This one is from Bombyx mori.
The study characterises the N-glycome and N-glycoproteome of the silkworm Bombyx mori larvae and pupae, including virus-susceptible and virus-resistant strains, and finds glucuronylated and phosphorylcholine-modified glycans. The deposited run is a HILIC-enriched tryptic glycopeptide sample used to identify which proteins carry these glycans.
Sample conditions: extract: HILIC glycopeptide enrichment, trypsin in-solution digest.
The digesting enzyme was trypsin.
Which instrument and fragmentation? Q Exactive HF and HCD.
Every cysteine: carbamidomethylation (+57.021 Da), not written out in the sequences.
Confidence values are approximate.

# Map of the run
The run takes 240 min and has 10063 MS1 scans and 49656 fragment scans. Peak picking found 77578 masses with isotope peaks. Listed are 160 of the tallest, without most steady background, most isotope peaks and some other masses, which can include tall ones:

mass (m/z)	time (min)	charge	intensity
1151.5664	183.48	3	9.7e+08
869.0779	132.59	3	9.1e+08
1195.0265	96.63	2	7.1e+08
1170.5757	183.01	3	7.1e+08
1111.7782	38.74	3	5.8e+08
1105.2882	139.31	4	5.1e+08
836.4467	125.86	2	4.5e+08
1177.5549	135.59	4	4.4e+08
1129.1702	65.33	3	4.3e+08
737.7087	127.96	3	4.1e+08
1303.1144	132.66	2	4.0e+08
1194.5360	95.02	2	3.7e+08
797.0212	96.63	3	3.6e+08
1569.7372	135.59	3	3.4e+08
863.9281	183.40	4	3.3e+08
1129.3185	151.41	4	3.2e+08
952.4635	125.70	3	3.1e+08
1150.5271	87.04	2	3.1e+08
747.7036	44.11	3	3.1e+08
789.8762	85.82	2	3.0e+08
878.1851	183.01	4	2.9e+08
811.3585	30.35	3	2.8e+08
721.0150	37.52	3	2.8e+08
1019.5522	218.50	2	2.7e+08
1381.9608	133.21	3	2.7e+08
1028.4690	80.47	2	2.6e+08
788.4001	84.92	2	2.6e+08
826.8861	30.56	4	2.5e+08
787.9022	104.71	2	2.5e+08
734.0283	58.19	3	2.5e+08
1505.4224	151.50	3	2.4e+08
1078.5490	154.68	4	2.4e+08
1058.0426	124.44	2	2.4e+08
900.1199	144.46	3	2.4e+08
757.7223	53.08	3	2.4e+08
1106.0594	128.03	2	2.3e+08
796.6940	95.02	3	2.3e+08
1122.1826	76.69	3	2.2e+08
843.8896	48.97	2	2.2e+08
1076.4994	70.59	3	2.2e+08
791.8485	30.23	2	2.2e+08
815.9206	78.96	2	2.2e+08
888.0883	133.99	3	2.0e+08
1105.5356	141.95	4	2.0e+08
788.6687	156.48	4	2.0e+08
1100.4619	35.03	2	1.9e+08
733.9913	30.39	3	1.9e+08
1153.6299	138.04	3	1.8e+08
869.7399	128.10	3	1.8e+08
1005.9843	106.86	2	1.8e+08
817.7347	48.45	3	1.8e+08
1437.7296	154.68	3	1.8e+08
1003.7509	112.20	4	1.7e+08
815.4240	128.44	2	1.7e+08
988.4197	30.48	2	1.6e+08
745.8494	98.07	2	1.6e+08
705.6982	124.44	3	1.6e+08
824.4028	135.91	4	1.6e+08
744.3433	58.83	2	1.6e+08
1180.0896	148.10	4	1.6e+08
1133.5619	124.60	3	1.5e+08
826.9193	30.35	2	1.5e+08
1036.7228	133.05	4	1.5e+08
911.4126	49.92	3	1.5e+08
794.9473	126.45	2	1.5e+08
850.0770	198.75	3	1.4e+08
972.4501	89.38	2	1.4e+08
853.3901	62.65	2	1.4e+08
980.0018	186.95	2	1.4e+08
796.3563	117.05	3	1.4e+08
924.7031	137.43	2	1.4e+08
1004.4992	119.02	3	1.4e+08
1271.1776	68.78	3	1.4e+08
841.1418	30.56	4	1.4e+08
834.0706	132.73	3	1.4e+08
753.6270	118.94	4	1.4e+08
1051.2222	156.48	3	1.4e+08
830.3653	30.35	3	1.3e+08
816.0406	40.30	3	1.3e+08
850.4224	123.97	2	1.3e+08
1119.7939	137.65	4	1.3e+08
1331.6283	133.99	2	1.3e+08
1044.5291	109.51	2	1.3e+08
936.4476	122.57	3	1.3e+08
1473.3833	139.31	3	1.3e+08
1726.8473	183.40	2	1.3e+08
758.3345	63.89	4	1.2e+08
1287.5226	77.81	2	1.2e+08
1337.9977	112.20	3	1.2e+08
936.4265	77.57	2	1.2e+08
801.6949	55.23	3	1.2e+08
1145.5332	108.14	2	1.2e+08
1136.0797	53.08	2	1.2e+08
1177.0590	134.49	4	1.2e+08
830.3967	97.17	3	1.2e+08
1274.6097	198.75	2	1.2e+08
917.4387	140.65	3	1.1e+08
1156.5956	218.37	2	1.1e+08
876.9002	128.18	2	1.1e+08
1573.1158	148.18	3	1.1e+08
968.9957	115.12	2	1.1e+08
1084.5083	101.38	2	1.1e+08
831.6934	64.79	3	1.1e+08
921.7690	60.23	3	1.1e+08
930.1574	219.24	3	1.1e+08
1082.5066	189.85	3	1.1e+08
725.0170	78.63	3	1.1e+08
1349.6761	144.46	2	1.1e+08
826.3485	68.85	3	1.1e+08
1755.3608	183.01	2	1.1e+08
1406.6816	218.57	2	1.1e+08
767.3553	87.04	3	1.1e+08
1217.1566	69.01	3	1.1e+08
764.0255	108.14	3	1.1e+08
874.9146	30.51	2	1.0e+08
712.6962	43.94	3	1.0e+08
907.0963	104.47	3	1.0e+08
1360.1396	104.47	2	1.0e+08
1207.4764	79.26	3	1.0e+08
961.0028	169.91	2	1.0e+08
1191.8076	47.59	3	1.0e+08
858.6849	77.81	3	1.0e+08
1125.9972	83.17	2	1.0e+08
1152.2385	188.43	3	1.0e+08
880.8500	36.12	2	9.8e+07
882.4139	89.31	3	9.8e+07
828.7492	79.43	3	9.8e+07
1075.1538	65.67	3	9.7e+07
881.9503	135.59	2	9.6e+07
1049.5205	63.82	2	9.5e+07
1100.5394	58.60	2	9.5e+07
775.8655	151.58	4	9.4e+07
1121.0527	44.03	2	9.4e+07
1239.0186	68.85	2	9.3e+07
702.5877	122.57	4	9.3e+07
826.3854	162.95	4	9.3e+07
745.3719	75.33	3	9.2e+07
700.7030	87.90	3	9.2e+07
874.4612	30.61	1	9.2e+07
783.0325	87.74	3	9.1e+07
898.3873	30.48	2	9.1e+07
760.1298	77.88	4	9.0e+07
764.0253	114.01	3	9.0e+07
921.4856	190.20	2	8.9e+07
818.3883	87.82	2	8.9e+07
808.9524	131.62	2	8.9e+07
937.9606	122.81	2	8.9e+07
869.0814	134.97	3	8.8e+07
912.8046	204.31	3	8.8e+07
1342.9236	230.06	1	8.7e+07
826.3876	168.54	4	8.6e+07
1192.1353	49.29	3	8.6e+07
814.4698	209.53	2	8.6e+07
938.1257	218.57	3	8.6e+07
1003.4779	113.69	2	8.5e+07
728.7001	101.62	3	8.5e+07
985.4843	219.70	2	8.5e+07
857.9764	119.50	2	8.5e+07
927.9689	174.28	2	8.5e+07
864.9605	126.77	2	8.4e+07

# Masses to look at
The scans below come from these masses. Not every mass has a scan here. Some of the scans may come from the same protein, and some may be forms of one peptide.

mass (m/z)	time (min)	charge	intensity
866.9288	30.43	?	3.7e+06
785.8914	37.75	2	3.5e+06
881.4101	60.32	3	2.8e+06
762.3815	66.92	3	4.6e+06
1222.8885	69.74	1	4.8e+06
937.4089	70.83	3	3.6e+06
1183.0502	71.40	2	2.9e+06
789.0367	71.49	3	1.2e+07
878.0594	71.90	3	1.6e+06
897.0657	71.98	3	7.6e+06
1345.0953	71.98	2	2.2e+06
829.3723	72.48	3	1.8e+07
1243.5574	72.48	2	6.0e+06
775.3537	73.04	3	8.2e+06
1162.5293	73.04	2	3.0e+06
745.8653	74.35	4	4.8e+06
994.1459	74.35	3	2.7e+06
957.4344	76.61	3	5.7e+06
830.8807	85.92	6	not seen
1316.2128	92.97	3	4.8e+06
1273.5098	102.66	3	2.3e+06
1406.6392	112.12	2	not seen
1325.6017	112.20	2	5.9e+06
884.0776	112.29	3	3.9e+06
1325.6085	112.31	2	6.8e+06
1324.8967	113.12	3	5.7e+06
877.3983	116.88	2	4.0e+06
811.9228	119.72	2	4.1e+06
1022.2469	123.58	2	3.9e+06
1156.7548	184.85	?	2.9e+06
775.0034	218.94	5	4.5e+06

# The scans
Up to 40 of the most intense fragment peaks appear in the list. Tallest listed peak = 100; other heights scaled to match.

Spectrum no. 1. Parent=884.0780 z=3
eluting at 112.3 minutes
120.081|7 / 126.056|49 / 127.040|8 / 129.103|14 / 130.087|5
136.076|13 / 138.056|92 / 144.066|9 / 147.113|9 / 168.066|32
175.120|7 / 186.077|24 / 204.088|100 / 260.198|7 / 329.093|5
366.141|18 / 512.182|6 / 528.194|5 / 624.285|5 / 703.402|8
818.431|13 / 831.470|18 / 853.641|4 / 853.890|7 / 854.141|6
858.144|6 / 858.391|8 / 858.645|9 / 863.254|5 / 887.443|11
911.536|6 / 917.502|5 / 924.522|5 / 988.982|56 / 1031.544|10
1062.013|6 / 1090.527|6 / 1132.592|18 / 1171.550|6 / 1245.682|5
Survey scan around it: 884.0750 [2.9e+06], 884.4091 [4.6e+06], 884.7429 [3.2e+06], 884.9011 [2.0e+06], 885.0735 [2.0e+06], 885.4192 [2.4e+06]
Fragment matches:
* 147.11 = y1
* 260.20 = y2
* 703.40 = y7
* 818.43 = y8
* 917.50 = y9
* 1031.54 = y10
* 1132.59 = y11
* 1245.68 = y12
* 129.10 = y1-H2O
* 130.09 = y1-NH3
* 512.18 = b5-NH3
* 624.29 = b6-H2O
* 138.06 = HexNAc fragment
* 144.07 = HexNAc fragment
* 168.07 = HexNAc-2H2O
* 186.08 = HexNAc-H2O
* 204.09 = HexNAc
* 366.14 = HexHexNAc
* 528.19 = Hex2HexNAc
* 887.44 = Y0 2+
* 988.98 = Y1 2+
* 1062.01 = Y1+Fuc 2+
* 1090.53 = Y2 2+
* 1171.55 = Y3 2+
Match: EGPMNLTNVDGSEAVLK with an N-glycan of about 876 Da, composition not settled
How sure: highly likely

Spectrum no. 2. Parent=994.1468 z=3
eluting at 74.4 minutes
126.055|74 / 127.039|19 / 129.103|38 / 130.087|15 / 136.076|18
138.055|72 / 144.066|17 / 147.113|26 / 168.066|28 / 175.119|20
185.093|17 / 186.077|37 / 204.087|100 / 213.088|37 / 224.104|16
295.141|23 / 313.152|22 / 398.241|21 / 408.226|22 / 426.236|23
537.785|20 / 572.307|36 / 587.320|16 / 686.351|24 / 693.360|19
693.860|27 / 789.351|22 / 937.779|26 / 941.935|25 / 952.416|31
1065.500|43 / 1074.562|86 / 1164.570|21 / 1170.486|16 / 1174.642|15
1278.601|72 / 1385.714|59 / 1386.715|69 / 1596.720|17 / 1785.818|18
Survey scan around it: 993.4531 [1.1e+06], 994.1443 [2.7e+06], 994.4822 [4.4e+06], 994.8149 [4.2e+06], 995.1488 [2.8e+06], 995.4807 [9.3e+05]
Fragment matches:
* 147.11 = y1
* 572.31 = y5
* 686.35 = y6
* 1074.56 = y9
* 537.79 = y9 2+
* 587.32 = y10 2+
* 1385.71 = y12
* 693.36 = y12 2+
* 426.24 = b5
* 129.10 = y1-H2O
* 130.09 = y1-NH3
* 408.23 = b5-H2O
* 789.35 = b16-H2O 2+
* 398.24 = a5
* 313.15 = int GPSA
* 136.08 = imm. Y
* 693.86 = y12 2+ isotope
* 1386.72 = y12 isotope
Match: IGPSAPSGHSDVCTTQPDVPYKNPDNVK
How sure: highly likely

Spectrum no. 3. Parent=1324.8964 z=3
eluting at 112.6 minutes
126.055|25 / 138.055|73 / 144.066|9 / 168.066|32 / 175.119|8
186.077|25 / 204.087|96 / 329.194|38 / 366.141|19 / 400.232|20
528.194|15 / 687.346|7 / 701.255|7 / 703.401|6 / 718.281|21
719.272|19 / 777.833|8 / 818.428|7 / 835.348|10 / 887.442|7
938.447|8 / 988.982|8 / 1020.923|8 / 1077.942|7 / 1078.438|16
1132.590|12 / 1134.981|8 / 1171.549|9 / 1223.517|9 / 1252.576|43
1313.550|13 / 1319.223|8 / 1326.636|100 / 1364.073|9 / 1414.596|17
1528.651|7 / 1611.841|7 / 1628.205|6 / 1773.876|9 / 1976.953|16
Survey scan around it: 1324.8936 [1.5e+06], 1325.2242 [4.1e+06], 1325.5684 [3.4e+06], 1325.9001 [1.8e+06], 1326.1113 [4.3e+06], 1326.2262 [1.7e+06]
Fragment matches: none
Match: no peptide assigned

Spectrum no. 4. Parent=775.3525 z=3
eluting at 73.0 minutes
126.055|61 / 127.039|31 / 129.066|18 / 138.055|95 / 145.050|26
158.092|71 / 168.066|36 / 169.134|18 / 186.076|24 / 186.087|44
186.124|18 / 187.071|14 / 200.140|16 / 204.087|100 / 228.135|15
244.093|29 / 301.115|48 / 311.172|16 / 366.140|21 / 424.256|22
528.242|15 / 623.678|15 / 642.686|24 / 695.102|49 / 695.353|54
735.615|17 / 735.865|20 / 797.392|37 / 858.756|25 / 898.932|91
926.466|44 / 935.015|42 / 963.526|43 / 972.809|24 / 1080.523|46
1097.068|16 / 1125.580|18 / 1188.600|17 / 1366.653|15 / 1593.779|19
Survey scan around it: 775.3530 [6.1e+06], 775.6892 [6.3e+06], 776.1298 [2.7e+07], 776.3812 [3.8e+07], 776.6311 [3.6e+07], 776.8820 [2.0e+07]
Fragment matches:
* 1080.52 = y8
* 1366.65 = y11
* 228.14 = b2
* 797.39 = b7
* 158.09 = y1-NH3
* 311.17 = b3-H2O
* 200.14 = a2
* 138.06 = HexNAc fragment
* 168.07 = HexNAc-2H2O
* 186.08 = HexNAc-H2O
* 204.09 = HexNAc
* 366.14 = HexHexNAc
* 898.93 = Y1 2+
* 1593.78 = Y0
* 186.09 = int GQ
Match: N(+730.26)ITGQPWEEHQVR
How sure: highly likely

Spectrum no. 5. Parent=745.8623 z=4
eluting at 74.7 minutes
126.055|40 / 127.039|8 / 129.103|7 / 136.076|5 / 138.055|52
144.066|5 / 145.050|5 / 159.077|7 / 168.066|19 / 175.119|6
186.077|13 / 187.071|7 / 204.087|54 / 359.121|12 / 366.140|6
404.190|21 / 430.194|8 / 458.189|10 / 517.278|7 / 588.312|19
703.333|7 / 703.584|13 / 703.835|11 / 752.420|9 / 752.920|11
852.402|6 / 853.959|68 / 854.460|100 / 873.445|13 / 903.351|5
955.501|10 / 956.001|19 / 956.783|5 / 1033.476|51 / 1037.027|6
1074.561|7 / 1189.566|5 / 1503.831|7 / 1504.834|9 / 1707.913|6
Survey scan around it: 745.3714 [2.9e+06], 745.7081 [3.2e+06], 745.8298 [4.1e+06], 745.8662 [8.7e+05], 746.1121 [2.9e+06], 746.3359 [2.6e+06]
Fragment matches:
* 1074.56 = y9
* 852.40 = y23 3+
* 703.33 = y26 4+
* 129.10 = y1-H2O
* 136.08 = imm. Y
* 703.58 = y26 4+ isotope
* 703.84 = y26 4+ 2nd isotope
Match: IGPSAPSGHSDVCTTQPDVPYKNPDNVK
How sure: about even
Another precursor seems to contribute: DADGVCEGVAIGGDR (2+, m/z 745.83): y1 175.12, b2 187.07, b4 359.12, y4 404.19, b5 458.19, y6 588.31, y9 873.45, b9 903.35, y10 1033.48, y12 1189.57

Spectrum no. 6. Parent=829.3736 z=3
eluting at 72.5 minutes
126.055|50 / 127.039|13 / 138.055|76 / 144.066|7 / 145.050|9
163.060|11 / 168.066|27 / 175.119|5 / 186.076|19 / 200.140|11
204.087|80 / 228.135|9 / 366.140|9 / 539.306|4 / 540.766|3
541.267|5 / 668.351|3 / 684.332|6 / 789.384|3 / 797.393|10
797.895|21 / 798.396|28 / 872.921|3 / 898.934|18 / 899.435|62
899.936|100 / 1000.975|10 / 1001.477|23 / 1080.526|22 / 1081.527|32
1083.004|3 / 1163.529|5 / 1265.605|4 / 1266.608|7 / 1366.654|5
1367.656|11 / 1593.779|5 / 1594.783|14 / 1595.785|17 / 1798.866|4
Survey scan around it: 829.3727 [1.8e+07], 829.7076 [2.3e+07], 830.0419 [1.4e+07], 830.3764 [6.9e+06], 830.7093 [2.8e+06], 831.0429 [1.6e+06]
Fragment matches:
* 175.12 = y1
* 539.31 = y4
* 668.35 = y5
* 1080.53 = y8
* 540.77 = y8 2+
* 1265.61 = y10
* 1366.65 = y11
* 228.14 = b2
* 797.39 = b7
* 200.14 = a2
* 138.06 = HexNAc fragment
* 144.07 = HexNAc fragment
* 168.07 = HexNAc-2H2O
* 186.08 = HexNAc-H2O
* 204.09 = HexNAc
* 366.14 = HexHexNAc
* 898.93 = Y1 2+
* 1593.78 = Y0
Match: N(+892.32)ITGQPWEEHQVR
How sure: highly likely

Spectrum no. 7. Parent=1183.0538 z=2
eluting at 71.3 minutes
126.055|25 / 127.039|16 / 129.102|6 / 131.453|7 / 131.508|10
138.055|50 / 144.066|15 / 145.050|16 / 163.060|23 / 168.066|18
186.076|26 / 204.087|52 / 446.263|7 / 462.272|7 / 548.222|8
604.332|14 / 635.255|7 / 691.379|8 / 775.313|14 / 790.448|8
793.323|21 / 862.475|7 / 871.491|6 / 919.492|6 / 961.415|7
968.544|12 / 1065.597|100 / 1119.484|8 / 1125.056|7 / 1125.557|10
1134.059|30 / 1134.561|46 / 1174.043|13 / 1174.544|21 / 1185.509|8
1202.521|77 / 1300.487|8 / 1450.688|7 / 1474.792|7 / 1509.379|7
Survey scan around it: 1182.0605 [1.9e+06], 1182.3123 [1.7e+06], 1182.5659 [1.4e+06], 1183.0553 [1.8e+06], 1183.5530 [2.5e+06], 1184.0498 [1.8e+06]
Fragment matches:
* 446.26 = y4
* 604.33 = y6
* 871.49 = y9
* 968.54 = y10
* 1065.60 = y11
* 548.22 = b5
* 635.26 = b6
* 793.32 = b8
* 961.42 = b10
* 1119.48 = b12
* 129.10 = y1-H2O
* 1474.79 = y16-H3PO4
* 775.31 = b8-H2O
* 1202.52 = b13-H3PO4
* 1134.06 = prec-H3PO4 2+
* 1174.04 = prec-H2O 2+
* 1174.54 = prec-NH3 2+
* 462.27 = int PPPAV
* 1134.56 = prec-H3PO4 2+ isotope
Match: HADSHSGTPASAT(+79.97)PPPAVSAAVEK
How sure: highly likely

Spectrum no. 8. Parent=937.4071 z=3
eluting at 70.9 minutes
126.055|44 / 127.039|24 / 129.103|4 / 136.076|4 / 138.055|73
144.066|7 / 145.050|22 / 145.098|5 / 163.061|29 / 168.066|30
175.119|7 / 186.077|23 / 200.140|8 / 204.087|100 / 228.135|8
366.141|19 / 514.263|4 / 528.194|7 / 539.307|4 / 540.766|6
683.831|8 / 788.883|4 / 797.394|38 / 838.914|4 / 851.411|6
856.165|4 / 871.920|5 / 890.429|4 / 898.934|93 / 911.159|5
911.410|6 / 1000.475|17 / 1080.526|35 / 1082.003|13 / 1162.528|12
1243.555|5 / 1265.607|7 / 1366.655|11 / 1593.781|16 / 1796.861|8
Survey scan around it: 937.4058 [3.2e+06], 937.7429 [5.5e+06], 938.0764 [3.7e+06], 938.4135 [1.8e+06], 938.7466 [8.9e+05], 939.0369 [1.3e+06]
Fragment matches:
* 175.12 = y1
* 539.31 = y4
* 1080.53 = y8
* 540.77 = y8 2+
* 1265.61 = y10
* 1366.66 = y11
* 683.83 = y11 2+
* 228.14 = b2
* 514.26 = b5
* 797.39 = b7
* 200.14 = a2
* 138.06 = HexNAc fragment
* 144.07 = HexNAc fragment
* 168.07 = HexNAc-2H2O
* 186.08 = HexNAc-H2O
* 204.09 = HexNAc
* 366.14 = HexHexNAc
* 528.19 = Hex2HexNAc
* 898.93 = Y1 2+
* 1000.48 = Y2 2+
* 1162.53 = Y4 2+
* 1243.56 = Y5 2+
* 1593.78 = Y0
* 1796.86 = Y1
Match: N(+1216.42)ITGQPWEEHQVR
How sure: highly likely

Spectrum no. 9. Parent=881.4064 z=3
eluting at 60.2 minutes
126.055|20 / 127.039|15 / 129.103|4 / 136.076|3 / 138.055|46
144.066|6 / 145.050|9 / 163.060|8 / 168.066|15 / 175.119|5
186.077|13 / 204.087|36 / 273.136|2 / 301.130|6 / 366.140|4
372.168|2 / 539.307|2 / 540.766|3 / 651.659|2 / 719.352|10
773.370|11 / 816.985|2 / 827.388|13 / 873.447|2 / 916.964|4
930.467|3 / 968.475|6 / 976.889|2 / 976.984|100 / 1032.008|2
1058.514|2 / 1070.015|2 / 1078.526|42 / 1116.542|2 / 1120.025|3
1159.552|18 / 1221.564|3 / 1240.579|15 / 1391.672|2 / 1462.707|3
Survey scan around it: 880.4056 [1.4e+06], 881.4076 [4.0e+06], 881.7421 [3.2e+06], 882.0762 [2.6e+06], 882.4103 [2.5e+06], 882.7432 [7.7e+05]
Fragment matches:
* 175.12 = y1
* 539.31 = y4
* 540.77 = y8 2+
* 1462.71 = y12-NH3
* 138.06 = HexNAc fragment
* 144.07 = HexNAc fragment
* 168.07 = HexNAc-2H2O
* 186.08 = HexNAc-H2O
* 204.09 = HexNAc
* 366.14 = HexHexNAc
* 651.66 = Y1 3+
* 719.35 = Y2 3+
* 773.37 = Y3 3+
* 827.39 = Y4 3+
* 976.98 = Y1 2+
* 1078.53 = Y2 2+
* 1159.55 = Y3 2+
* 1240.58 = Y4 2+
Match: RN(+892.32)ITGQPWEEHQVR
How sure: highly likely

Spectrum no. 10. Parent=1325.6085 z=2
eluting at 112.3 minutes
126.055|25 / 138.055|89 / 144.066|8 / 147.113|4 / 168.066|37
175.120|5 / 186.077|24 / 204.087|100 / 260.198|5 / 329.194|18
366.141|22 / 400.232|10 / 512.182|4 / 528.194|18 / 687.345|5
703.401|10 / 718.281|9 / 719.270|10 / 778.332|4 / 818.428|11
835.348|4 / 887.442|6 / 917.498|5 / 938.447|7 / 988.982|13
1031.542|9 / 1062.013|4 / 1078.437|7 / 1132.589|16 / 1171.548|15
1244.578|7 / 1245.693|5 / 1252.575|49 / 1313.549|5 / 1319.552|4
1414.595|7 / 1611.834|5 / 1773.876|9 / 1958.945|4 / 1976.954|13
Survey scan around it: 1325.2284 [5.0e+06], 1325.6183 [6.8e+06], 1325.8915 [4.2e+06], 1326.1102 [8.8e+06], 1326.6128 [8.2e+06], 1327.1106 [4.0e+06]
Fragment matches:
* 147.11 = y1
* 260.20 = y2
* 703.40 = y7
* 818.43 = y8
* 917.50 = y9
* 1031.54 = y10
* 1132.59 = y11
* 512.18 = b5-NH3
* 938.45 = b9-H2O
* 138.06 = HexNAc fragment
* 144.07 = HexNAc fragment
* 168.07 = HexNAc-2H2O
* 186.08 = HexNAc-H2O
* 204.09 = HexNAc
* 366.14 = HexHexNAc
* 528.19 = Hex2HexNAc
* 887.44 = Y0 2+
* 988.98 = Y1 2+
* 1062.01 = Y1+Fuc 2+
* 1171.55 = Y3 2+
* 1252.58 = Y4 2+
* 1773.88 = Y0
* 1976.95 = Y1
Match: EGPMNLTNVDGSEAVLK carrying about 876 Da of N-glycan of unsettled composition
How sure: highly likely

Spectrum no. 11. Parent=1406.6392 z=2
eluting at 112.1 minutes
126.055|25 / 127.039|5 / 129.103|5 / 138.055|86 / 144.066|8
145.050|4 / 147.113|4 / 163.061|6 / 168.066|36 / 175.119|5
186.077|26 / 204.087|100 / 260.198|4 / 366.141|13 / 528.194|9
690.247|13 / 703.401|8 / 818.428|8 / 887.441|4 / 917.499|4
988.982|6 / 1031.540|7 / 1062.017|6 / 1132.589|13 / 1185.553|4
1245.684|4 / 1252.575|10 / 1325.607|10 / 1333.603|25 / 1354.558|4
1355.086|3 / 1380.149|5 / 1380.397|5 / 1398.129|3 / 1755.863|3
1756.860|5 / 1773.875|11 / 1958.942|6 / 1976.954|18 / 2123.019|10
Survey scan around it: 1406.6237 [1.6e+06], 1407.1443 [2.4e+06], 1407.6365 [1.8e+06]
Fragment matches:
* 147.11 = y1
* 260.20 = y2
* 703.40 = y7
* 818.43 = y8
* 917.50 = y9
* 1031.54 = y10
* 1132.59 = y11
* 129.10 = y1-H2O
* 138.06 = HexNAc fragment
* 144.07 = HexNAc fragment
* 168.07 = HexNAc-2H2O
* 186.08 = HexNAc-H2O
* 204.09 = HexNAc
* 366.14 = HexHexNAc
* 528.19 = Hex2HexNAc
* 887.44 = Y0 2+
* 988.98 = Y1 2+
* 1062.02 = Y1+Fuc 2+
* 1252.58 = Y4 2+
* 1333.60 = Y5 2+
* 1773.88 = Y0
* 1976.95 = Y1
* 2123.02 = Y1+Fuc
Match: EGPMNLTNVDGSEAVLK plus an N-glycan near 1038 Da; its composition is open
How sure: highly likely

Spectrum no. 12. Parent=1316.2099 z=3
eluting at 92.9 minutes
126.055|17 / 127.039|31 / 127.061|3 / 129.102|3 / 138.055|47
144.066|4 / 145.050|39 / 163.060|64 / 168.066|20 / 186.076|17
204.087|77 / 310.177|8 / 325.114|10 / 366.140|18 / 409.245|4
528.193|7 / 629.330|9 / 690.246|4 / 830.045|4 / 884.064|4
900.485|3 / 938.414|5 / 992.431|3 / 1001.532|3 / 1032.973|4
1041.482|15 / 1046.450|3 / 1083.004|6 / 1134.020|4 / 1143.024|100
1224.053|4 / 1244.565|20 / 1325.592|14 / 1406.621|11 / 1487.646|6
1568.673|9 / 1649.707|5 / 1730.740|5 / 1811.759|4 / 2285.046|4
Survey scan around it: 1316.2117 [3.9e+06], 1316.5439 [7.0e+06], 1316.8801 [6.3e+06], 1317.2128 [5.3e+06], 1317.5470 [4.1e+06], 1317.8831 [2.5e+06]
Fragment matches:
* 310.18 = y2
* 409.25 = y3
* 629.33 = y5
* 900.49 = y8
* 1001.53 = y9
* 129.10 = y1-H2O
* 138.06 = HexNAc fragment
* 144.07 = HexNAc fragment
* 168.07 = HexNAc-2H2O
* 186.08 = HexNAc-H2O
* 204.09 = HexNAc
* 366.14 = HexHexNAc
* 528.19 = Hex2HexNAc
* 830.05 = Y2 3+
* 884.06 = Y3 3+
* 1041.48 = Y0 2+
* 1143.02 = Y1 2+
* 1244.57 = Y2 2+
* 1325.59 = Y3 2+
* 1406.62 = Y4 2+
* 1487.65 = Y5 2+
* 2285.05 = Y1
Match: KDTGNYGCN(+1864.63)ATSAIGYVYK
How sure: highly likely

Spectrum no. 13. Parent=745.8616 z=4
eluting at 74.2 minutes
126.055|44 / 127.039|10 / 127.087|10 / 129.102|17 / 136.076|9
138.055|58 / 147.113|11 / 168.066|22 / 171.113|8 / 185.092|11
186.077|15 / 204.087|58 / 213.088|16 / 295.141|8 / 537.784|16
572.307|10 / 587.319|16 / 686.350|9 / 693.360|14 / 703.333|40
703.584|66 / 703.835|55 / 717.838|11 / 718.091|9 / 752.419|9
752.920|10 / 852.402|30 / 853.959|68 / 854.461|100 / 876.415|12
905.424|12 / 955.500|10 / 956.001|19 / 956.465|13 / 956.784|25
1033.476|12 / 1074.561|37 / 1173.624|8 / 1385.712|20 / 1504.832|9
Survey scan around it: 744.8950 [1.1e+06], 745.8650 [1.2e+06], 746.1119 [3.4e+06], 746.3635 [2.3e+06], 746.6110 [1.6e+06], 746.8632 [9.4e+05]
Same neutral mass as scan 2, at another charge and at about the same time. Shared peaks include that scan's y1, y5, y6, y9, y9 2+, y10 2+, y12 and y12 2+.
Fragment matches:
* 147.11 = y1
* 572.31 = y5
* 686.35 = y6
* 1074.56 = y9
* 537.78 = y9 2+
* 1173.62 = y10
* 587.32 = y10 2+
* 1385.71 = y12
* 693.36 = y12 2+
* 852.40 = y23 3+
* 703.33 = y26 4+
* 171.11 = b2
* 129.10 = y1-H2O
* 136.08 = imm. Y
* 703.58 = y26 4+ isotope
* 703.84 = y26 4+ 2nd isotope
Match: IGPSAPSGHSDVCTTQPDVPYKNPDNVK
How sure: highly likely

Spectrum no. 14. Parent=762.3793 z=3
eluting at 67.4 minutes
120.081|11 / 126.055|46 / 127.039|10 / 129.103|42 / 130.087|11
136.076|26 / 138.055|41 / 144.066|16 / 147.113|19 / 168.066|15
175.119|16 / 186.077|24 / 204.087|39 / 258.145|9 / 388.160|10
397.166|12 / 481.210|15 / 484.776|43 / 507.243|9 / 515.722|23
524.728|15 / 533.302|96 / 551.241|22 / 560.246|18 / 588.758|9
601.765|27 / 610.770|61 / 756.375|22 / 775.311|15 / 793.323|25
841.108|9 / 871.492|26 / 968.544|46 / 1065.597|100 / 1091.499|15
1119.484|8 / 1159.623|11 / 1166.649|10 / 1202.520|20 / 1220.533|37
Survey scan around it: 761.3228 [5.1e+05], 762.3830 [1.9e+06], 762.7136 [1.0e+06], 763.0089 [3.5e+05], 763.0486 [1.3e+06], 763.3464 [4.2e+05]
Relative to scan 7, this peptide measures about 79.98 Da lighter. Shared peaks include scan 7's b8, b12, y9, y10 and y11.
Fragment matches:
* 147.11 = y1
* 871.49 = y9
* 968.54 = y10
* 484.78 = y10 2+
* 1065.60 = y11
* 533.30 = y11 2+
* 1166.65 = y12
* 793.32 = b8
* 397.17 = b8 2+
* 481.21 = b10 2+
* 524.73 = b11 2+
* 1119.48 = b12
* 560.25 = b12 2+
* 1220.53 = b13
* 610.77 = b13 2+
* 129.10 = y1-H2O
* 130.09 = y1-NH3
* 258.15 = y2-H2O
* 775.31 = b8-H2O
* 388.16 = b8-H2O 2+
* 515.72 = b11-H2O 2+
* 551.24 = b12-H2O 2+
* 1202.52 = b13-H2O
* 601.77 = b13-H2O 2+
* 756.38 = prec-H2O 3+
Match: HADSHSGTPASATPPPAVSAAVEK
How sure: highly likely

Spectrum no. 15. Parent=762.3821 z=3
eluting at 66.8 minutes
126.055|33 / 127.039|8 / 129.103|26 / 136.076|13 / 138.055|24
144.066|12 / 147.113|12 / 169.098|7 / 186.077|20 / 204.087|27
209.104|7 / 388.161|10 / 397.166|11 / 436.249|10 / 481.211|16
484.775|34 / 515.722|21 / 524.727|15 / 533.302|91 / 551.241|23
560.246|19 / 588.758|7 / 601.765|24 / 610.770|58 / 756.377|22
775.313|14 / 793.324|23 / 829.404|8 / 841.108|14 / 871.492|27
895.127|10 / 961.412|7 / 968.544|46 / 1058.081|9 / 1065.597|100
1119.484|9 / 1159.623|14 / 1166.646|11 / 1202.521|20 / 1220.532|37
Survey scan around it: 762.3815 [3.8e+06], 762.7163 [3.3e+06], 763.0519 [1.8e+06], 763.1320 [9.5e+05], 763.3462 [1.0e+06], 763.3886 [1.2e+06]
Same precursor as scan 14. The peaks in common include that scan's b13 2+, y1, y9, y10, y10 2+, y11, y11 2+ and y12.
Fragment matches:
* 147.11 = y1
* 871.49 = y9
* 436.25 = y9 2+
* 968.54 = y10
* 484.78 = y10 2+
* 1065.60 = y11
* 533.30 = y11 2+
* 1166.65 = y12
* 209.10 = b2
* 793.32 = b8
* 397.17 = b8 2+
* 961.41 = b10
* 481.21 = b10 2+
* 524.73 = b11 2+
* 1119.48 = b12
* 560.25 = b12 2+
* 1220.53 = b13
* 610.77 = b13 2+
* 129.10 = y1-H2O
* 775.31 = b8-H2O
* 388.16 = b8-H2O 2+
* 515.72 = b11-H2O 2+
* 551.24 = b12-H2O 2+
* 1202.52 = b13-H2O
* 601.77 = b13-H2O 2+
* 756.38 = prec-H2O 3+
* 169.10 = int PA
Match: HADSHSGTPASATPPPAVSAAVEK
How sure: highly likely

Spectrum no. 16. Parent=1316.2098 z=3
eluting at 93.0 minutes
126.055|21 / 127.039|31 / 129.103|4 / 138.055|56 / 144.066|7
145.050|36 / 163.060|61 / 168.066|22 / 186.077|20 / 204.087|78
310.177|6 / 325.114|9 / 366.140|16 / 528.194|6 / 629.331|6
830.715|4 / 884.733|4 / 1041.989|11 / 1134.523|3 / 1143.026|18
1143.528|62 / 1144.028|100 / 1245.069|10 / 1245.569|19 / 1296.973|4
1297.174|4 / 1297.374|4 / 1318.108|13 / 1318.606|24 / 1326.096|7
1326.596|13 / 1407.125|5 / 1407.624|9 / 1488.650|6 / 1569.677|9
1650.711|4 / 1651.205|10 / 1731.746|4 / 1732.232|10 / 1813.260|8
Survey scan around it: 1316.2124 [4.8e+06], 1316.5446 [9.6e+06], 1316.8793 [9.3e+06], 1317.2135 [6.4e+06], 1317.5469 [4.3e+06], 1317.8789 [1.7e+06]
Fragment matches: none
Match: no peptide assigned

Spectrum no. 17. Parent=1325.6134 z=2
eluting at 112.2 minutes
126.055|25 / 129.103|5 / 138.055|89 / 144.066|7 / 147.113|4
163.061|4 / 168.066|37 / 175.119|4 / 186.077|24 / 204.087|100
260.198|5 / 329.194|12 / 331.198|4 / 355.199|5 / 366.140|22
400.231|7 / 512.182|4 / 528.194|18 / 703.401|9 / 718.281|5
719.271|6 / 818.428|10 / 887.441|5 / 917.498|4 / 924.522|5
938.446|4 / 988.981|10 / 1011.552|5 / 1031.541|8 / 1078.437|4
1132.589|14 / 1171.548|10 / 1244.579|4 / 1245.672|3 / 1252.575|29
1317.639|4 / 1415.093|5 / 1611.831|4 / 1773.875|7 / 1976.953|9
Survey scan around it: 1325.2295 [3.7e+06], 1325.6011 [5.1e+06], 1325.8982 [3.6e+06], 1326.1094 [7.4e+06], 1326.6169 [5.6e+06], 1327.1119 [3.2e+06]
Fragment matches:
* 147.11 = y1
* 260.20 = y2
* 703.40 = y7
* 818.43 = y8
* 917.50 = y9
* 1031.54 = y10
* 1132.59 = y11
* 1245.67 = y12
* 129.10 = y1-H2O
* 512.18 = b5-NH3
* 938.45 = b9-H2O
* 138.06 = HexNAc fragment
* 144.07 = HexNAc fragment
* 168.07 = HexNAc-2H2O
* 186.08 = HexNAc-H2O
* 204.09 = HexNAc
* 366.14 = HexHexNAc
* 528.19 = Hex2HexNAc
* 887.44 = Y0 2+
* 988.98 = Y1 2+
* 1171.55 = Y3 2+
* 1252.58 = Y4 2+
* 1773.88 = Y0
* 1976.95 = Y1
Match: EGPMNLTNVDGSEAVLK, glycosylated (about 876 Da of glycan, composition uncertain)
How sure: highly likely

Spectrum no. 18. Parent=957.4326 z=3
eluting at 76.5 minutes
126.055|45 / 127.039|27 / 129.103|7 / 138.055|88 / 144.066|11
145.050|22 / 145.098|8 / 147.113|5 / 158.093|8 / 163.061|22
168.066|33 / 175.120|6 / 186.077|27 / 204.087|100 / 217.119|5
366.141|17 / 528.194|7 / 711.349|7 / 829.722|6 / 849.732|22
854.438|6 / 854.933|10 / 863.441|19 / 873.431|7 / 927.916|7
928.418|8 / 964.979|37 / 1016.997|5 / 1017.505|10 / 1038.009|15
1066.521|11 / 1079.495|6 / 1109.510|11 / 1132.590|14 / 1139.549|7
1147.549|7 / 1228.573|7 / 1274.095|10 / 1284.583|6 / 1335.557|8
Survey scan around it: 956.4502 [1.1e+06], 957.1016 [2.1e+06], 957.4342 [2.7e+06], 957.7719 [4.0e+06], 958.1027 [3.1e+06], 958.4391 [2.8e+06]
Fragment matches: none
Match: not identified

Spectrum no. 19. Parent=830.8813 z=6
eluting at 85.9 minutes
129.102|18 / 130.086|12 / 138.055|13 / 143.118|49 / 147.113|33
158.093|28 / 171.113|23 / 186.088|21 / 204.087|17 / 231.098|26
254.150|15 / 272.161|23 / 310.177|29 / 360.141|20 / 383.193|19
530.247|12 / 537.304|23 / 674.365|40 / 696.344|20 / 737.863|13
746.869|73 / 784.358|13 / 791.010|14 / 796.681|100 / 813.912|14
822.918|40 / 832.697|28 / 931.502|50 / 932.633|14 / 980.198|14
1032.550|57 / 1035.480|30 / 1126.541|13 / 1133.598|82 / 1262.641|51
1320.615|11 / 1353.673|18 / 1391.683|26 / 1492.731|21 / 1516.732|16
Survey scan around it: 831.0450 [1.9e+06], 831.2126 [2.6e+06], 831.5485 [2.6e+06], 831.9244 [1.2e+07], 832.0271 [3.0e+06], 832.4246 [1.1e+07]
Fragment matches: none
Match: no reliable match

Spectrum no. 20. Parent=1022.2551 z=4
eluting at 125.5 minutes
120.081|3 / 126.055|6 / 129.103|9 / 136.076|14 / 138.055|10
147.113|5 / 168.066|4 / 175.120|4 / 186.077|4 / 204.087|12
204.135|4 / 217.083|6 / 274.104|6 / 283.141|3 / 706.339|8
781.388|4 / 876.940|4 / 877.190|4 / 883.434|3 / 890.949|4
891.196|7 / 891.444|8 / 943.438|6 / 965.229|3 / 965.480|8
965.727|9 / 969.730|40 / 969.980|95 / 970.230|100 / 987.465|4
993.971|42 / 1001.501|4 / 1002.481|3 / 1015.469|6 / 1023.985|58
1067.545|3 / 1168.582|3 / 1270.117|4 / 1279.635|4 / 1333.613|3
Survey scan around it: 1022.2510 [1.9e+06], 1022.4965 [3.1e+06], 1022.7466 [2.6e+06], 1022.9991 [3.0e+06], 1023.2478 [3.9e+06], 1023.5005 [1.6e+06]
Fragment matches: none
Match: no confident match

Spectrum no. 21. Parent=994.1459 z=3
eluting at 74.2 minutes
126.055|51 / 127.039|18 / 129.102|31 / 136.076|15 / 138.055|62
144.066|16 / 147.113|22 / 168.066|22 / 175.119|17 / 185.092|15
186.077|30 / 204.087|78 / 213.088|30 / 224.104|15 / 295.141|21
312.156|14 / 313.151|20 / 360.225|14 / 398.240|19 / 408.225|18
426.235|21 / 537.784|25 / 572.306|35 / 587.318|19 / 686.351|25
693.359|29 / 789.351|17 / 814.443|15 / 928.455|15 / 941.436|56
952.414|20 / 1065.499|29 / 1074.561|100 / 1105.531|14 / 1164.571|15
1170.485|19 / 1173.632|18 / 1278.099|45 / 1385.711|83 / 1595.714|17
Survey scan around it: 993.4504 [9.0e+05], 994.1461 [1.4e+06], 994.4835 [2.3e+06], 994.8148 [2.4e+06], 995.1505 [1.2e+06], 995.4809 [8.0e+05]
Same neutral mass as scan 13, at another charge and at about the same time. The peaks in common include scan 13's y5, y6, y9, y9 2+, y10, y10 2+, y12 and y12 2+.
Fragment matches:
* 147.11 = y1
* 360.23 = y3
* 572.31 = y5
* 686.35 = y6
* 814.44 = y7
* 1074.56 = y9
* 537.78 = y9 2+
* 1173.63 = y10
* 587.32 = y10 2+
* 1385.71 = y12
* 693.36 = y12 2+
* 1278.10 = y23 2+
* 426.24 = b5
* 1105.53 = b12
* 1595.71 = b16
* 129.10 = y1-H2O
* 408.23 = b5-H2O
* 789.35 = b16-H2O 2+
* 398.24 = a5
* 185.09 = int PS
* 213.09 = int PD
* 312.16 = int PDV
* 313.15 = int GPSA
* 136.08 = imm. Y
Match: IGPSAPSGHSDVCTTQPDVPYKNPDNVK
How sure: highly likely

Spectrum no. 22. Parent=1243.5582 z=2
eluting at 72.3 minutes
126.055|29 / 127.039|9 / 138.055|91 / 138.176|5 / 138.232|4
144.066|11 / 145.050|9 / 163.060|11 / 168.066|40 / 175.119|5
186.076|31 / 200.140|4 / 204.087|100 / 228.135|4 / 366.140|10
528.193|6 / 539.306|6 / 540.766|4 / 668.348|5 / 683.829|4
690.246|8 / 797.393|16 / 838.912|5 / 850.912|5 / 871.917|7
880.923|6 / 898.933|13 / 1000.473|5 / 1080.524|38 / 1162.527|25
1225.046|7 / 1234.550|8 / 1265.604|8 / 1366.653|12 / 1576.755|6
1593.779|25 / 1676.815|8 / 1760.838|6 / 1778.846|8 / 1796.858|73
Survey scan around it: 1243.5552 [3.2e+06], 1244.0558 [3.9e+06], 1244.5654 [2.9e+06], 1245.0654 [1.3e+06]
Fragment matches:
* 175.12 = y1
* 539.31 = y4
* 668.35 = y5
* 1080.52 = y8
* 540.77 = y8 2+
* 1265.60 = y10
* 1366.65 = y11
* 683.83 = y11 2+
* 228.14 = b2
* 797.39 = b7
* 200.14 = a2
* 138.06 = HexNAc fragment
* 144.07 = HexNAc fragment
* 168.07 = HexNAc-2H2O
* 186.08 = HexNAc-H2O
* 204.09 = HexNAc
* 366.14 = HexHexNAc
* 528.19 = Hex2HexNAc
* 898.93 = Y1 2+
* 1000.47 = Y2 2+
* 1162.53 = Y4 2+
* 1593.78 = Y0
* 1796.86 = Y1
Match: N(+892.32)ITGQPWEEHQVR
How sure: highly likely

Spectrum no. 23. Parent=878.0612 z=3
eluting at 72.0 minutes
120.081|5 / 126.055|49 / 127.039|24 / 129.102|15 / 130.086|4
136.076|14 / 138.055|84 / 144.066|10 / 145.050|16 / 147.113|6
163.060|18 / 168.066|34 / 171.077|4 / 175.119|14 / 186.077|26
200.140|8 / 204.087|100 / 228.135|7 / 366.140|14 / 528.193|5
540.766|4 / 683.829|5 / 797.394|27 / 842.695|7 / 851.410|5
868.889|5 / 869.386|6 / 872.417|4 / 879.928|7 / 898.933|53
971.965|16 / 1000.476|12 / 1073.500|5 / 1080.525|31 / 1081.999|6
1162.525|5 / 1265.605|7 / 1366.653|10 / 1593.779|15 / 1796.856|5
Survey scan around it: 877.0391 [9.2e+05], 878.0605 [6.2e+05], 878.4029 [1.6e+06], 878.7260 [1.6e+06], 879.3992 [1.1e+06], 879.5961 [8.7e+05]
Fragment matches:
* 175.12 = y1
* 1080.53 = y8
* 540.77 = y8 2+
* 1265.61 = y10
* 1366.65 = y11
* 683.83 = y11 2+
* 228.14 = b2
* 797.39 = b7
* 200.14 = a2
* 138.06 = HexNAc fragment
* 144.07 = HexNAc fragment
* 168.07 = HexNAc-2H2O
* 186.08 = HexNAc-H2O
* 204.09 = HexNAc
* 366.14 = HexHexNAc
* 528.19 = Hex2HexNAc
* 898.93 = Y1 2+
* 971.97 = Y1+Fuc 2+
* 1000.48 = Y2 2+
* 1073.50 = Y2+Fuc 2+
* 1162.53 = Y4 2+
* 1593.78 = Y0
* 1796.86 = Y1
Match: N(+1038.38)ITGQPWEEHQVR
How sure: highly likely

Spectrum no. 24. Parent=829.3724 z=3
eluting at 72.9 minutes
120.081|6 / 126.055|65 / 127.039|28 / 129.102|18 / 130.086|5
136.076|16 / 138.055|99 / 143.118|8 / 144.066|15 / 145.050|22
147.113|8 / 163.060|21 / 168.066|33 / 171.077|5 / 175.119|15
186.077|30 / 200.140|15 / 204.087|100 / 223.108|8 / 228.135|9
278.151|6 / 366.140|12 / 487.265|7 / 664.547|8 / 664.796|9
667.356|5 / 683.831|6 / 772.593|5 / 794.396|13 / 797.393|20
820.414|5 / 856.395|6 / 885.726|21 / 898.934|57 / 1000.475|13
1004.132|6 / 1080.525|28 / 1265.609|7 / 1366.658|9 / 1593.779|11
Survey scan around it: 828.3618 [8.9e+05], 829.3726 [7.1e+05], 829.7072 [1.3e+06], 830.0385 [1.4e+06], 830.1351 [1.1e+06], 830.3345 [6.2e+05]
Fragment matches:
* 175.12 = y1
* 1080.53 = y8
* 1265.61 = y10
* 1366.66 = y11
* 683.83 = y11 2+
* 228.14 = b2
* 797.39 = b7
* 200.14 = a2
* 138.06 = HexNAc fragment
* 144.07 = HexNAc fragment
* 168.07 = HexNAc-2H2O
* 186.08 = HexNAc-H2O
* 204.09 = HexNAc
* 366.14 = HexHexNAc
* 898.93 = Y1 2+
* 1000.48 = Y2 2+
* 1593.78 = Y0
Match: N(+892.32)ITGQPWEEHQVR
How sure: highly likely

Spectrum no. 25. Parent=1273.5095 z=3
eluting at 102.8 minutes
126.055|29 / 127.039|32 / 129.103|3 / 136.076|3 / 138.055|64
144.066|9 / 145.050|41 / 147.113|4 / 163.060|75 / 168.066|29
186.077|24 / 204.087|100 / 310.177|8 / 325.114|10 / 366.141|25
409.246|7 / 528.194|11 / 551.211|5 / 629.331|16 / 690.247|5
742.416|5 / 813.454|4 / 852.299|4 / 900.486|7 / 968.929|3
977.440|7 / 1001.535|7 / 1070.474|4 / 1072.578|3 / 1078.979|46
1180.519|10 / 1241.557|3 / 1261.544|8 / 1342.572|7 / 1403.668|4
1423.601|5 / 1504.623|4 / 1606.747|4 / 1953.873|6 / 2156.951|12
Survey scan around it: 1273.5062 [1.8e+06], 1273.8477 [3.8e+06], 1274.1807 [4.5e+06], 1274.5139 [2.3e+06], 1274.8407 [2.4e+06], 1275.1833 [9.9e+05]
Fragment matches:
* 147.11 = y1
* 310.18 = y2
* 409.25 = y3
* 629.33 = y5
* 742.42 = y6
* 813.45 = y7
* 900.49 = y8
* 1001.54 = y9
* 1072.58 = y10
* 1403.67 = y13
* 551.21 = b5
* 129.10 = y1-H2O
* 138.06 = HexNAc fragment
* 144.07 = HexNAc fragment
* 168.07 = HexNAc-2H2O
* 186.08 = HexNAc-H2O
* 204.09 = HexNAc
* 366.14 = HexHexNAc
* 528.19 = Hex2HexNAc
* 977.44 = Y0 2+
* 1078.98 = Y1 2+
* 1180.52 = Y2 2+
* 1261.54 = Y3 2+
* 1342.57 = Y4 2+
* 1423.60 = Y5 2+
* 1953.87 = Y0
* 2156.95 = Y1
* 136.08 = imm. Y
Match: DTGNYGCN(+1864.63)ATSAIGYVYK
How sure: highly likely

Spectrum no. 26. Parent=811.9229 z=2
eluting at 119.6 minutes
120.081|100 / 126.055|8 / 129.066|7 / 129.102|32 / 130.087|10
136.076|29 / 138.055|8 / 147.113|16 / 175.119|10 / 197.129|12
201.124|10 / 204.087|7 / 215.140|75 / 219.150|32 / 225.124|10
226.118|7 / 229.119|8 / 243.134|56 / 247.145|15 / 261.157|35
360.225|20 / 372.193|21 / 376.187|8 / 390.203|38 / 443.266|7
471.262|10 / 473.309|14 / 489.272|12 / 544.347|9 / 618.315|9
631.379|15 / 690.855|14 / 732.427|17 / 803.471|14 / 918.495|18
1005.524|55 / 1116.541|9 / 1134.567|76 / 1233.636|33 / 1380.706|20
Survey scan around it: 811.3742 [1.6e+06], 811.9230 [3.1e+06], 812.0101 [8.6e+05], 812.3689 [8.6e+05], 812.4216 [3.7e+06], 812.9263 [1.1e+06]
Fragment matches:
* 147.11 = y1
* 261.16 = y2
* 360.23 = y3
* 473.31 = y4
* 544.35 = y5
* 631.38 = y6
* 732.43 = y7
* 803.47 = y8
* 918.50 = y9
* 1005.52 = y10
* 1134.57 = y11
* 1233.64 = y12
* 1380.71 = y13
* 690.86 = y13 2+
* 243.13 = b2
* 390.20 = b3
* 489.27 = b4
* 618.32 = b5
* 129.10 = y1-H2O
* 130.09 = y1-NH3
* 225.12 = b2-H2O
* 372.19 = b3-H2O
* 471.26 = b4-H2O
* 215.14 = a2
* 201.12 = int VE-CO
* 219.15 = int FV-CO
* 229.12 = int VE
* 247.15 = int FV
* 376.19 = int FVE
* 120.08 = imm. F
Match: EIFVESDATSALVNK
How sure: almost certain

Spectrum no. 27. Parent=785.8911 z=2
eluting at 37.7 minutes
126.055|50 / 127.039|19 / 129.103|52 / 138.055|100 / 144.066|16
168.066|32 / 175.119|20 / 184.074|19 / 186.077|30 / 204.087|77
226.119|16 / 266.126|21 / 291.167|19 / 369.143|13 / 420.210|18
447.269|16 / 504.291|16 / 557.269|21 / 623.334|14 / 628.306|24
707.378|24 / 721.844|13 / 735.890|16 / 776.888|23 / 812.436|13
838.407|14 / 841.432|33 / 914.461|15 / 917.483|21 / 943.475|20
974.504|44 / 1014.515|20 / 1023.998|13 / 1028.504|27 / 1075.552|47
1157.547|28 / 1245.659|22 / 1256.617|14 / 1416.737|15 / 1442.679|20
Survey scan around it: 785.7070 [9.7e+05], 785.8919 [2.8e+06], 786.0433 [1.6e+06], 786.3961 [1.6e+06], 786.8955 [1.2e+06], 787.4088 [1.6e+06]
Fragment matches:
* 291.17 = y3
* 420.21 = y4
* 557.27 = y5
* 628.31 = y6
* 812.44 = y8
* 1028.50 = y10
* 1157.55 = y11
* 1256.62 = y12
* 1442.68 = y14
* 721.84 = y14 2+
* 943.48 = b9
* 1014.52 = b10
* 129.10 = y1-H2O
* 776.89 = prec-H2O 2+
Match: KGEVESEAIAHEGSK
How sure: almost certain

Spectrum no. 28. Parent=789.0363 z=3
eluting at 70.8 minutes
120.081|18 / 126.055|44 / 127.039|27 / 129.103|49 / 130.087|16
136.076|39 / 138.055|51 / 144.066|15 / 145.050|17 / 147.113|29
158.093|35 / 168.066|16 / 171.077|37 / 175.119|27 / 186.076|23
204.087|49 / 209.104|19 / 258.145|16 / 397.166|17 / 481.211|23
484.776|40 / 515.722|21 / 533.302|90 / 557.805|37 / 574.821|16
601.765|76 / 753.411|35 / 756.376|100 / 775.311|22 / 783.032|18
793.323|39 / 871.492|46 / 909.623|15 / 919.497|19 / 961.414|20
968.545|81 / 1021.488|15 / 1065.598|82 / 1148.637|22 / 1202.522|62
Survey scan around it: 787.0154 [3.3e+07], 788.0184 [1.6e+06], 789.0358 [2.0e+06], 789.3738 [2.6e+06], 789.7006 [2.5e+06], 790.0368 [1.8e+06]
Same neutral mass as scan 7, at another charge. A modification may sit on another residue here, which would move the fragments between the two sites. Recurring here: that scan's b8, b10, y9, y10 and y11.
Fragment matches:
* 147.11 = y1
* 871.49 = y9
* 968.55 = y10
* 484.78 = y10 2+
* 1065.60 = y11
* 533.30 = y11 2+
* 1021.49 = y21 2+
* 209.10 = b2
* 793.32 = b8
* 397.17 = b8 2+
* 961.41 = b10
* 481.21 = b10 2+
* 129.10 = y1-H2O
* 130.09 = y1-NH3
* 258.15 = y2-H2O
* 1148.64 = y12-H2O
* 574.82 = y12-H2O 2+
* 775.31 = b8-H2O
* 515.72 = b11-H3PO4 2+
* 1202.52 = b13-H3PO4
* 601.77 = b13-H3PO4 2+
* 756.38 = prec-H3PO4 3+
* 783.03 = prec-H2O 3+
Match: HADSHSGTPAS(+79.97)ATPPPAVSAAVEK
How sure: about even
Next best: HADSHSGTPASAT(+79.97)PPPAVSAAVEK, less likely
Too few site-determining ions to place the modification firmly.

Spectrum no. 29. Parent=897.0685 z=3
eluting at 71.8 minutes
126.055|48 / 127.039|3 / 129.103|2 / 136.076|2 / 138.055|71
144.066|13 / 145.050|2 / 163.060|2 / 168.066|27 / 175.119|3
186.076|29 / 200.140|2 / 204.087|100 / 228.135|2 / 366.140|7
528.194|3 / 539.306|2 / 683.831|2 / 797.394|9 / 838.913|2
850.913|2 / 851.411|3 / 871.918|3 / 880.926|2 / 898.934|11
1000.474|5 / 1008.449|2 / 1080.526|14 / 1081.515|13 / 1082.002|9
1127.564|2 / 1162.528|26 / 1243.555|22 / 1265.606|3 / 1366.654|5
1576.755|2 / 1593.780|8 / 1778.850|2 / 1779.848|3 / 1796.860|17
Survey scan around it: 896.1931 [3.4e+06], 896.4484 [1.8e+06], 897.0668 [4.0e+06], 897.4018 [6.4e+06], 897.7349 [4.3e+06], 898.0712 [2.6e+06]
Fragment matches:
* 175.12 = y1
* 539.31 = y4
* 1080.53 = y8
* 1265.61 = y10
* 1366.65 = y11
* 683.83 = y11 2+
* 228.14 = b2
* 797.39 = b7
* 200.14 = a2
* 138.06 = HexNAc fragment
* 144.07 = HexNAc fragment
* 168.07 = HexNAc-2H2O
* 186.08 = HexNAc-H2O
* 204.09 = HexNAc
* 366.14 = HexHexNAc
* 528.19 = Hex2HexNAc
* 898.93 = Y1 2+
* 1000.47 = Y2 2+
* 1162.53 = Y4 2+
* 1243.56 = Y5 2+
* 1593.78 = Y0
* 1796.86 = Y1
Match: N(+1095.40)ITGQPWEEHQVR
How sure: highly likely

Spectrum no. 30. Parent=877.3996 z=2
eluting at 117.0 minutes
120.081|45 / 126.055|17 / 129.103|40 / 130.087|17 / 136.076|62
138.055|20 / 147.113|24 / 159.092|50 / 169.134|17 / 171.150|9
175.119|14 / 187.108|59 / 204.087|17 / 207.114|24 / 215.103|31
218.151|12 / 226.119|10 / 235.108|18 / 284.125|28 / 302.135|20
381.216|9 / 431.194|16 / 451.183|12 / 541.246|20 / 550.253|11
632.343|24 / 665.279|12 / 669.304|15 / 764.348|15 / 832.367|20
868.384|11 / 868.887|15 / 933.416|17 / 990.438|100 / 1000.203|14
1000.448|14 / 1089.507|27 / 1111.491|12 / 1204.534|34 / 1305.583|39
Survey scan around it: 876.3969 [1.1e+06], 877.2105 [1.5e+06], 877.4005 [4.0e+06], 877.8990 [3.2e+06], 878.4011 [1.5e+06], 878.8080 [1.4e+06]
Fragment matches:
* 147.11 = y1
* 218.15 = y2
* 381.22 = y3
* 541.25 = y4
* 669.30 = y5
* 832.37 = y6
* 933.42 = y7
* 990.44 = y8
* 1089.51 = y9
* 1204.53 = y10
* 1305.58 = y11
* 215.10 = b2
* 302.14 = b3
* 550.25 = b5
* 665.28 = b6
* 764.35 = b7
* 129.10 = y1-H2O
* 130.09 = y1-NH3
* 284.13 = b3-H2O
* 431.19 = b4-H2O
* 187.11 = a2
* 868.38 = prec-H2O 2+
* 868.89 = prec-NH3 2+
* 207.11 = int SF-CO
* 235.11 = int SF
* 451.18 = int SFTD
* 120.08 = imm. F
* 136.08 = imm. Y
Match: DVSFTDVGTYQCYAK
How sure: almost certain

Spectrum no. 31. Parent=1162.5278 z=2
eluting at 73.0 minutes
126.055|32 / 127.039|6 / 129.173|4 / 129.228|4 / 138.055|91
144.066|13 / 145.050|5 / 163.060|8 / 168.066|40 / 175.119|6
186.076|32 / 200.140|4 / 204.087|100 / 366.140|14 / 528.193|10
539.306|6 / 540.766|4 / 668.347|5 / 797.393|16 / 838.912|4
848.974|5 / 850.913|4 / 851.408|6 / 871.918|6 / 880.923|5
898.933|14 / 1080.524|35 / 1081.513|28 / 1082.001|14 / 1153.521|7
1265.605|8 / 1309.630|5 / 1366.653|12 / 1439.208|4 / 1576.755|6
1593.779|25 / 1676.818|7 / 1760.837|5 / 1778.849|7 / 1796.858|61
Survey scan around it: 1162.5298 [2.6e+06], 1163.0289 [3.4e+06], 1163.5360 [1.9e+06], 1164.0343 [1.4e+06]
Fragment matches:
* 175.12 = y1
* 539.31 = y4
* 668.35 = y5
* 1080.52 = y8
* 540.77 = y8 2+
* 1265.61 = y10
* 1366.65 = y11
* 797.39 = b7
* 200.14 = a2
* 138.06 = HexNAc fragment
* 144.07 = HexNAc fragment
* 168.07 = HexNAc-2H2O
* 186.08 = HexNAc-H2O
* 204.09 = HexNAc
* 366.14 = HexHexNAc
* 528.19 = Hex2HexNAc
* 898.93 = Y1 2+
* 1593.78 = Y0
* 1796.86 = Y1
Match: N(+730.26)ITGQPWEEHQVR
How sure: highly likely

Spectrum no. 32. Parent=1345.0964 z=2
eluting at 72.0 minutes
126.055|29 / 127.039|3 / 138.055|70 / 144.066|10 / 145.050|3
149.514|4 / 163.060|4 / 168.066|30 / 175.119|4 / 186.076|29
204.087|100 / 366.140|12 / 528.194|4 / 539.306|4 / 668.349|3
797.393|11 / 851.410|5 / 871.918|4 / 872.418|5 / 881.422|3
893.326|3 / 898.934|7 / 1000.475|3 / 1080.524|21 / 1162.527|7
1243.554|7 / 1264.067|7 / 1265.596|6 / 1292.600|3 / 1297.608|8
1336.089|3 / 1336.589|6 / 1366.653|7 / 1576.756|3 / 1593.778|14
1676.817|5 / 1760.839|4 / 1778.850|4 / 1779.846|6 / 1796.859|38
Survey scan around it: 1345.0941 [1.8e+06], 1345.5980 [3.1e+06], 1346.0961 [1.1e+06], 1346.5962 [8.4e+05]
Fragment matches:
* 175.12 = y1
* 539.31 = y4
* 668.35 = y5
* 1080.52 = y8
* 1265.60 = y10
* 1366.65 = y11
* 797.39 = b7
* 138.06 = HexNAc fragment
* 144.07 = HexNAc fragment
* 168.07 = HexNAc-2H2O
* 186.08 = HexNAc-H2O
* 204.09 = HexNAc
* 366.14 = HexHexNAc
* 528.19 = Hex2HexNAc
* 898.93 = Y1 2+
* 1000.48 = Y2 2+
* 1162.53 = Y4 2+
* 1243.55 = Y5 2+
* 1593.78 = Y0
* 1796.86 = Y1
Match: N(+1095.40)ITGQPWEEHQVR
How sure: highly likely

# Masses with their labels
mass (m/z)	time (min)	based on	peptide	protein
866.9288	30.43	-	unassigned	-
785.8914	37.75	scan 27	KGEVESEAIAHEGSK	Coronin (A0A8R2HNR1)
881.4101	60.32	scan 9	RN(+892.32)ITGQPWEEHQVR	Hemolin (A0A8R2QR76)
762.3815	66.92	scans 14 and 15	HADSHSGTPASATPPPAVSAAVEK	Coronin (A0A8R2HNR1)
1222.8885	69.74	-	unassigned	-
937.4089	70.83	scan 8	N(+1216.42)ITGQPWEEHQVR	Hemolin (A0A8R2QR76)
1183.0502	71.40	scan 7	HADSHSGTPASAT(+79.97)PPPAVSAAVEK	Coronin (A0A8R2HNR1)
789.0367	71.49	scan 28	HADSHSGTPAS(+79.97)ATPPPAVSAAVEK (site uncertain)	Coronin (A0A8R2HNR1)
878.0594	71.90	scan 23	N(+1038.38)ITGQPWEEHQVR	Hemolin (A0A8R2QR76)
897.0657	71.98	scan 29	N(+1095.40)ITGQPWEEHQVR	Hemolin (A0A8R2QR76)
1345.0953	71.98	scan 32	N(+1095.40)ITGQPWEEHQVR	Hemolin (A0A8R2QR76)
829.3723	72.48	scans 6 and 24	N(+892.32)ITGQPWEEHQVR	Hemolin (A0A8R2QR76)
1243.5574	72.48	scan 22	N(+892.32)ITGQPWEEHQVR	Hemolin (A0A8R2QR76)
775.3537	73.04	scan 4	N(+730.26)ITGQPWEEHQVR	Hemolin (A0A8R2QR76)
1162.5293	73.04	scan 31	N(+730.26)ITGQPWEEHQVR	Hemolin (A0A8R2QR76)
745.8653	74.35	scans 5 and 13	IGPSAPSGHSDVCTTQPDVPYKNPDNVK	Hemolin (A0A8R2QR76)
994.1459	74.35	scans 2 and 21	IGPSAPSGHSDVCTTQPDVPYKNPDNVK	Hemolin (A0A8R2QR76)
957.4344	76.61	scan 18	unassigned	-
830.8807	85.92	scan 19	unassigned	-
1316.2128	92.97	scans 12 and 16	KDTGNYGCN(+1864.63)ATSAIGYVYK	Hemolin (A0A8R2QR76)
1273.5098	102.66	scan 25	DTGNYGCN(+1864.63)ATSAIGYVYK	Hemolin (A0A8R2QR76)
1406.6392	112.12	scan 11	EGPMNLTNVDGSEAVLK carrying about 1038 Da of N-glycan of unsettled composition	Hemolin (A0A8R2QR76)
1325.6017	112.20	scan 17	EGPMNLTNVDGSEAVLK, glycosylated (about 876 Da of glycan, composition uncertain)	Hemolin (A0A8R2QR76)
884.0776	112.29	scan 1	EGPMNLTNVDGSEAVLK carrying about 876 Da of N-glycan of unsettled composition	Hemolin (A0A8R2QR76)
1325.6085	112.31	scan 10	EGPMNLTNVDGSEAVLK plus an N-glycan near 876 Da; its composition is open	Hemolin (A0A8R2QR76)
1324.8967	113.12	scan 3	unassigned	-
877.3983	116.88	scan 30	DVSFTDVGTYQCYAK	Hemolin (A0A8R2QR76)
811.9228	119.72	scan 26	EIFVESDATSALVNK	Hemolin (A0A8R2QR76)
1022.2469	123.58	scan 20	unassigned	-
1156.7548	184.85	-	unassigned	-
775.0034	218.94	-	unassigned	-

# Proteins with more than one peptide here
- Scans 1, 2, 4, 6, 8, 9, 10, 11, 12, 13, 17, 21, 22, 23, 24, 25, 26, 29, 30, 31 and 32: 8 peptides of Hemolin (A0A8R2QR76). These scans cover residues 397-415, 430-446, 483-497, 688-715, 749-762 and 861-875 of its 1256 residues. Scan 5 may belong here too.
- Scans 7, 14, 15, 27 and 28: 2 peptides of Coronin (A0A8R2HNR1). These scans cover residues 265-279 and 499-522 of its 587 residues.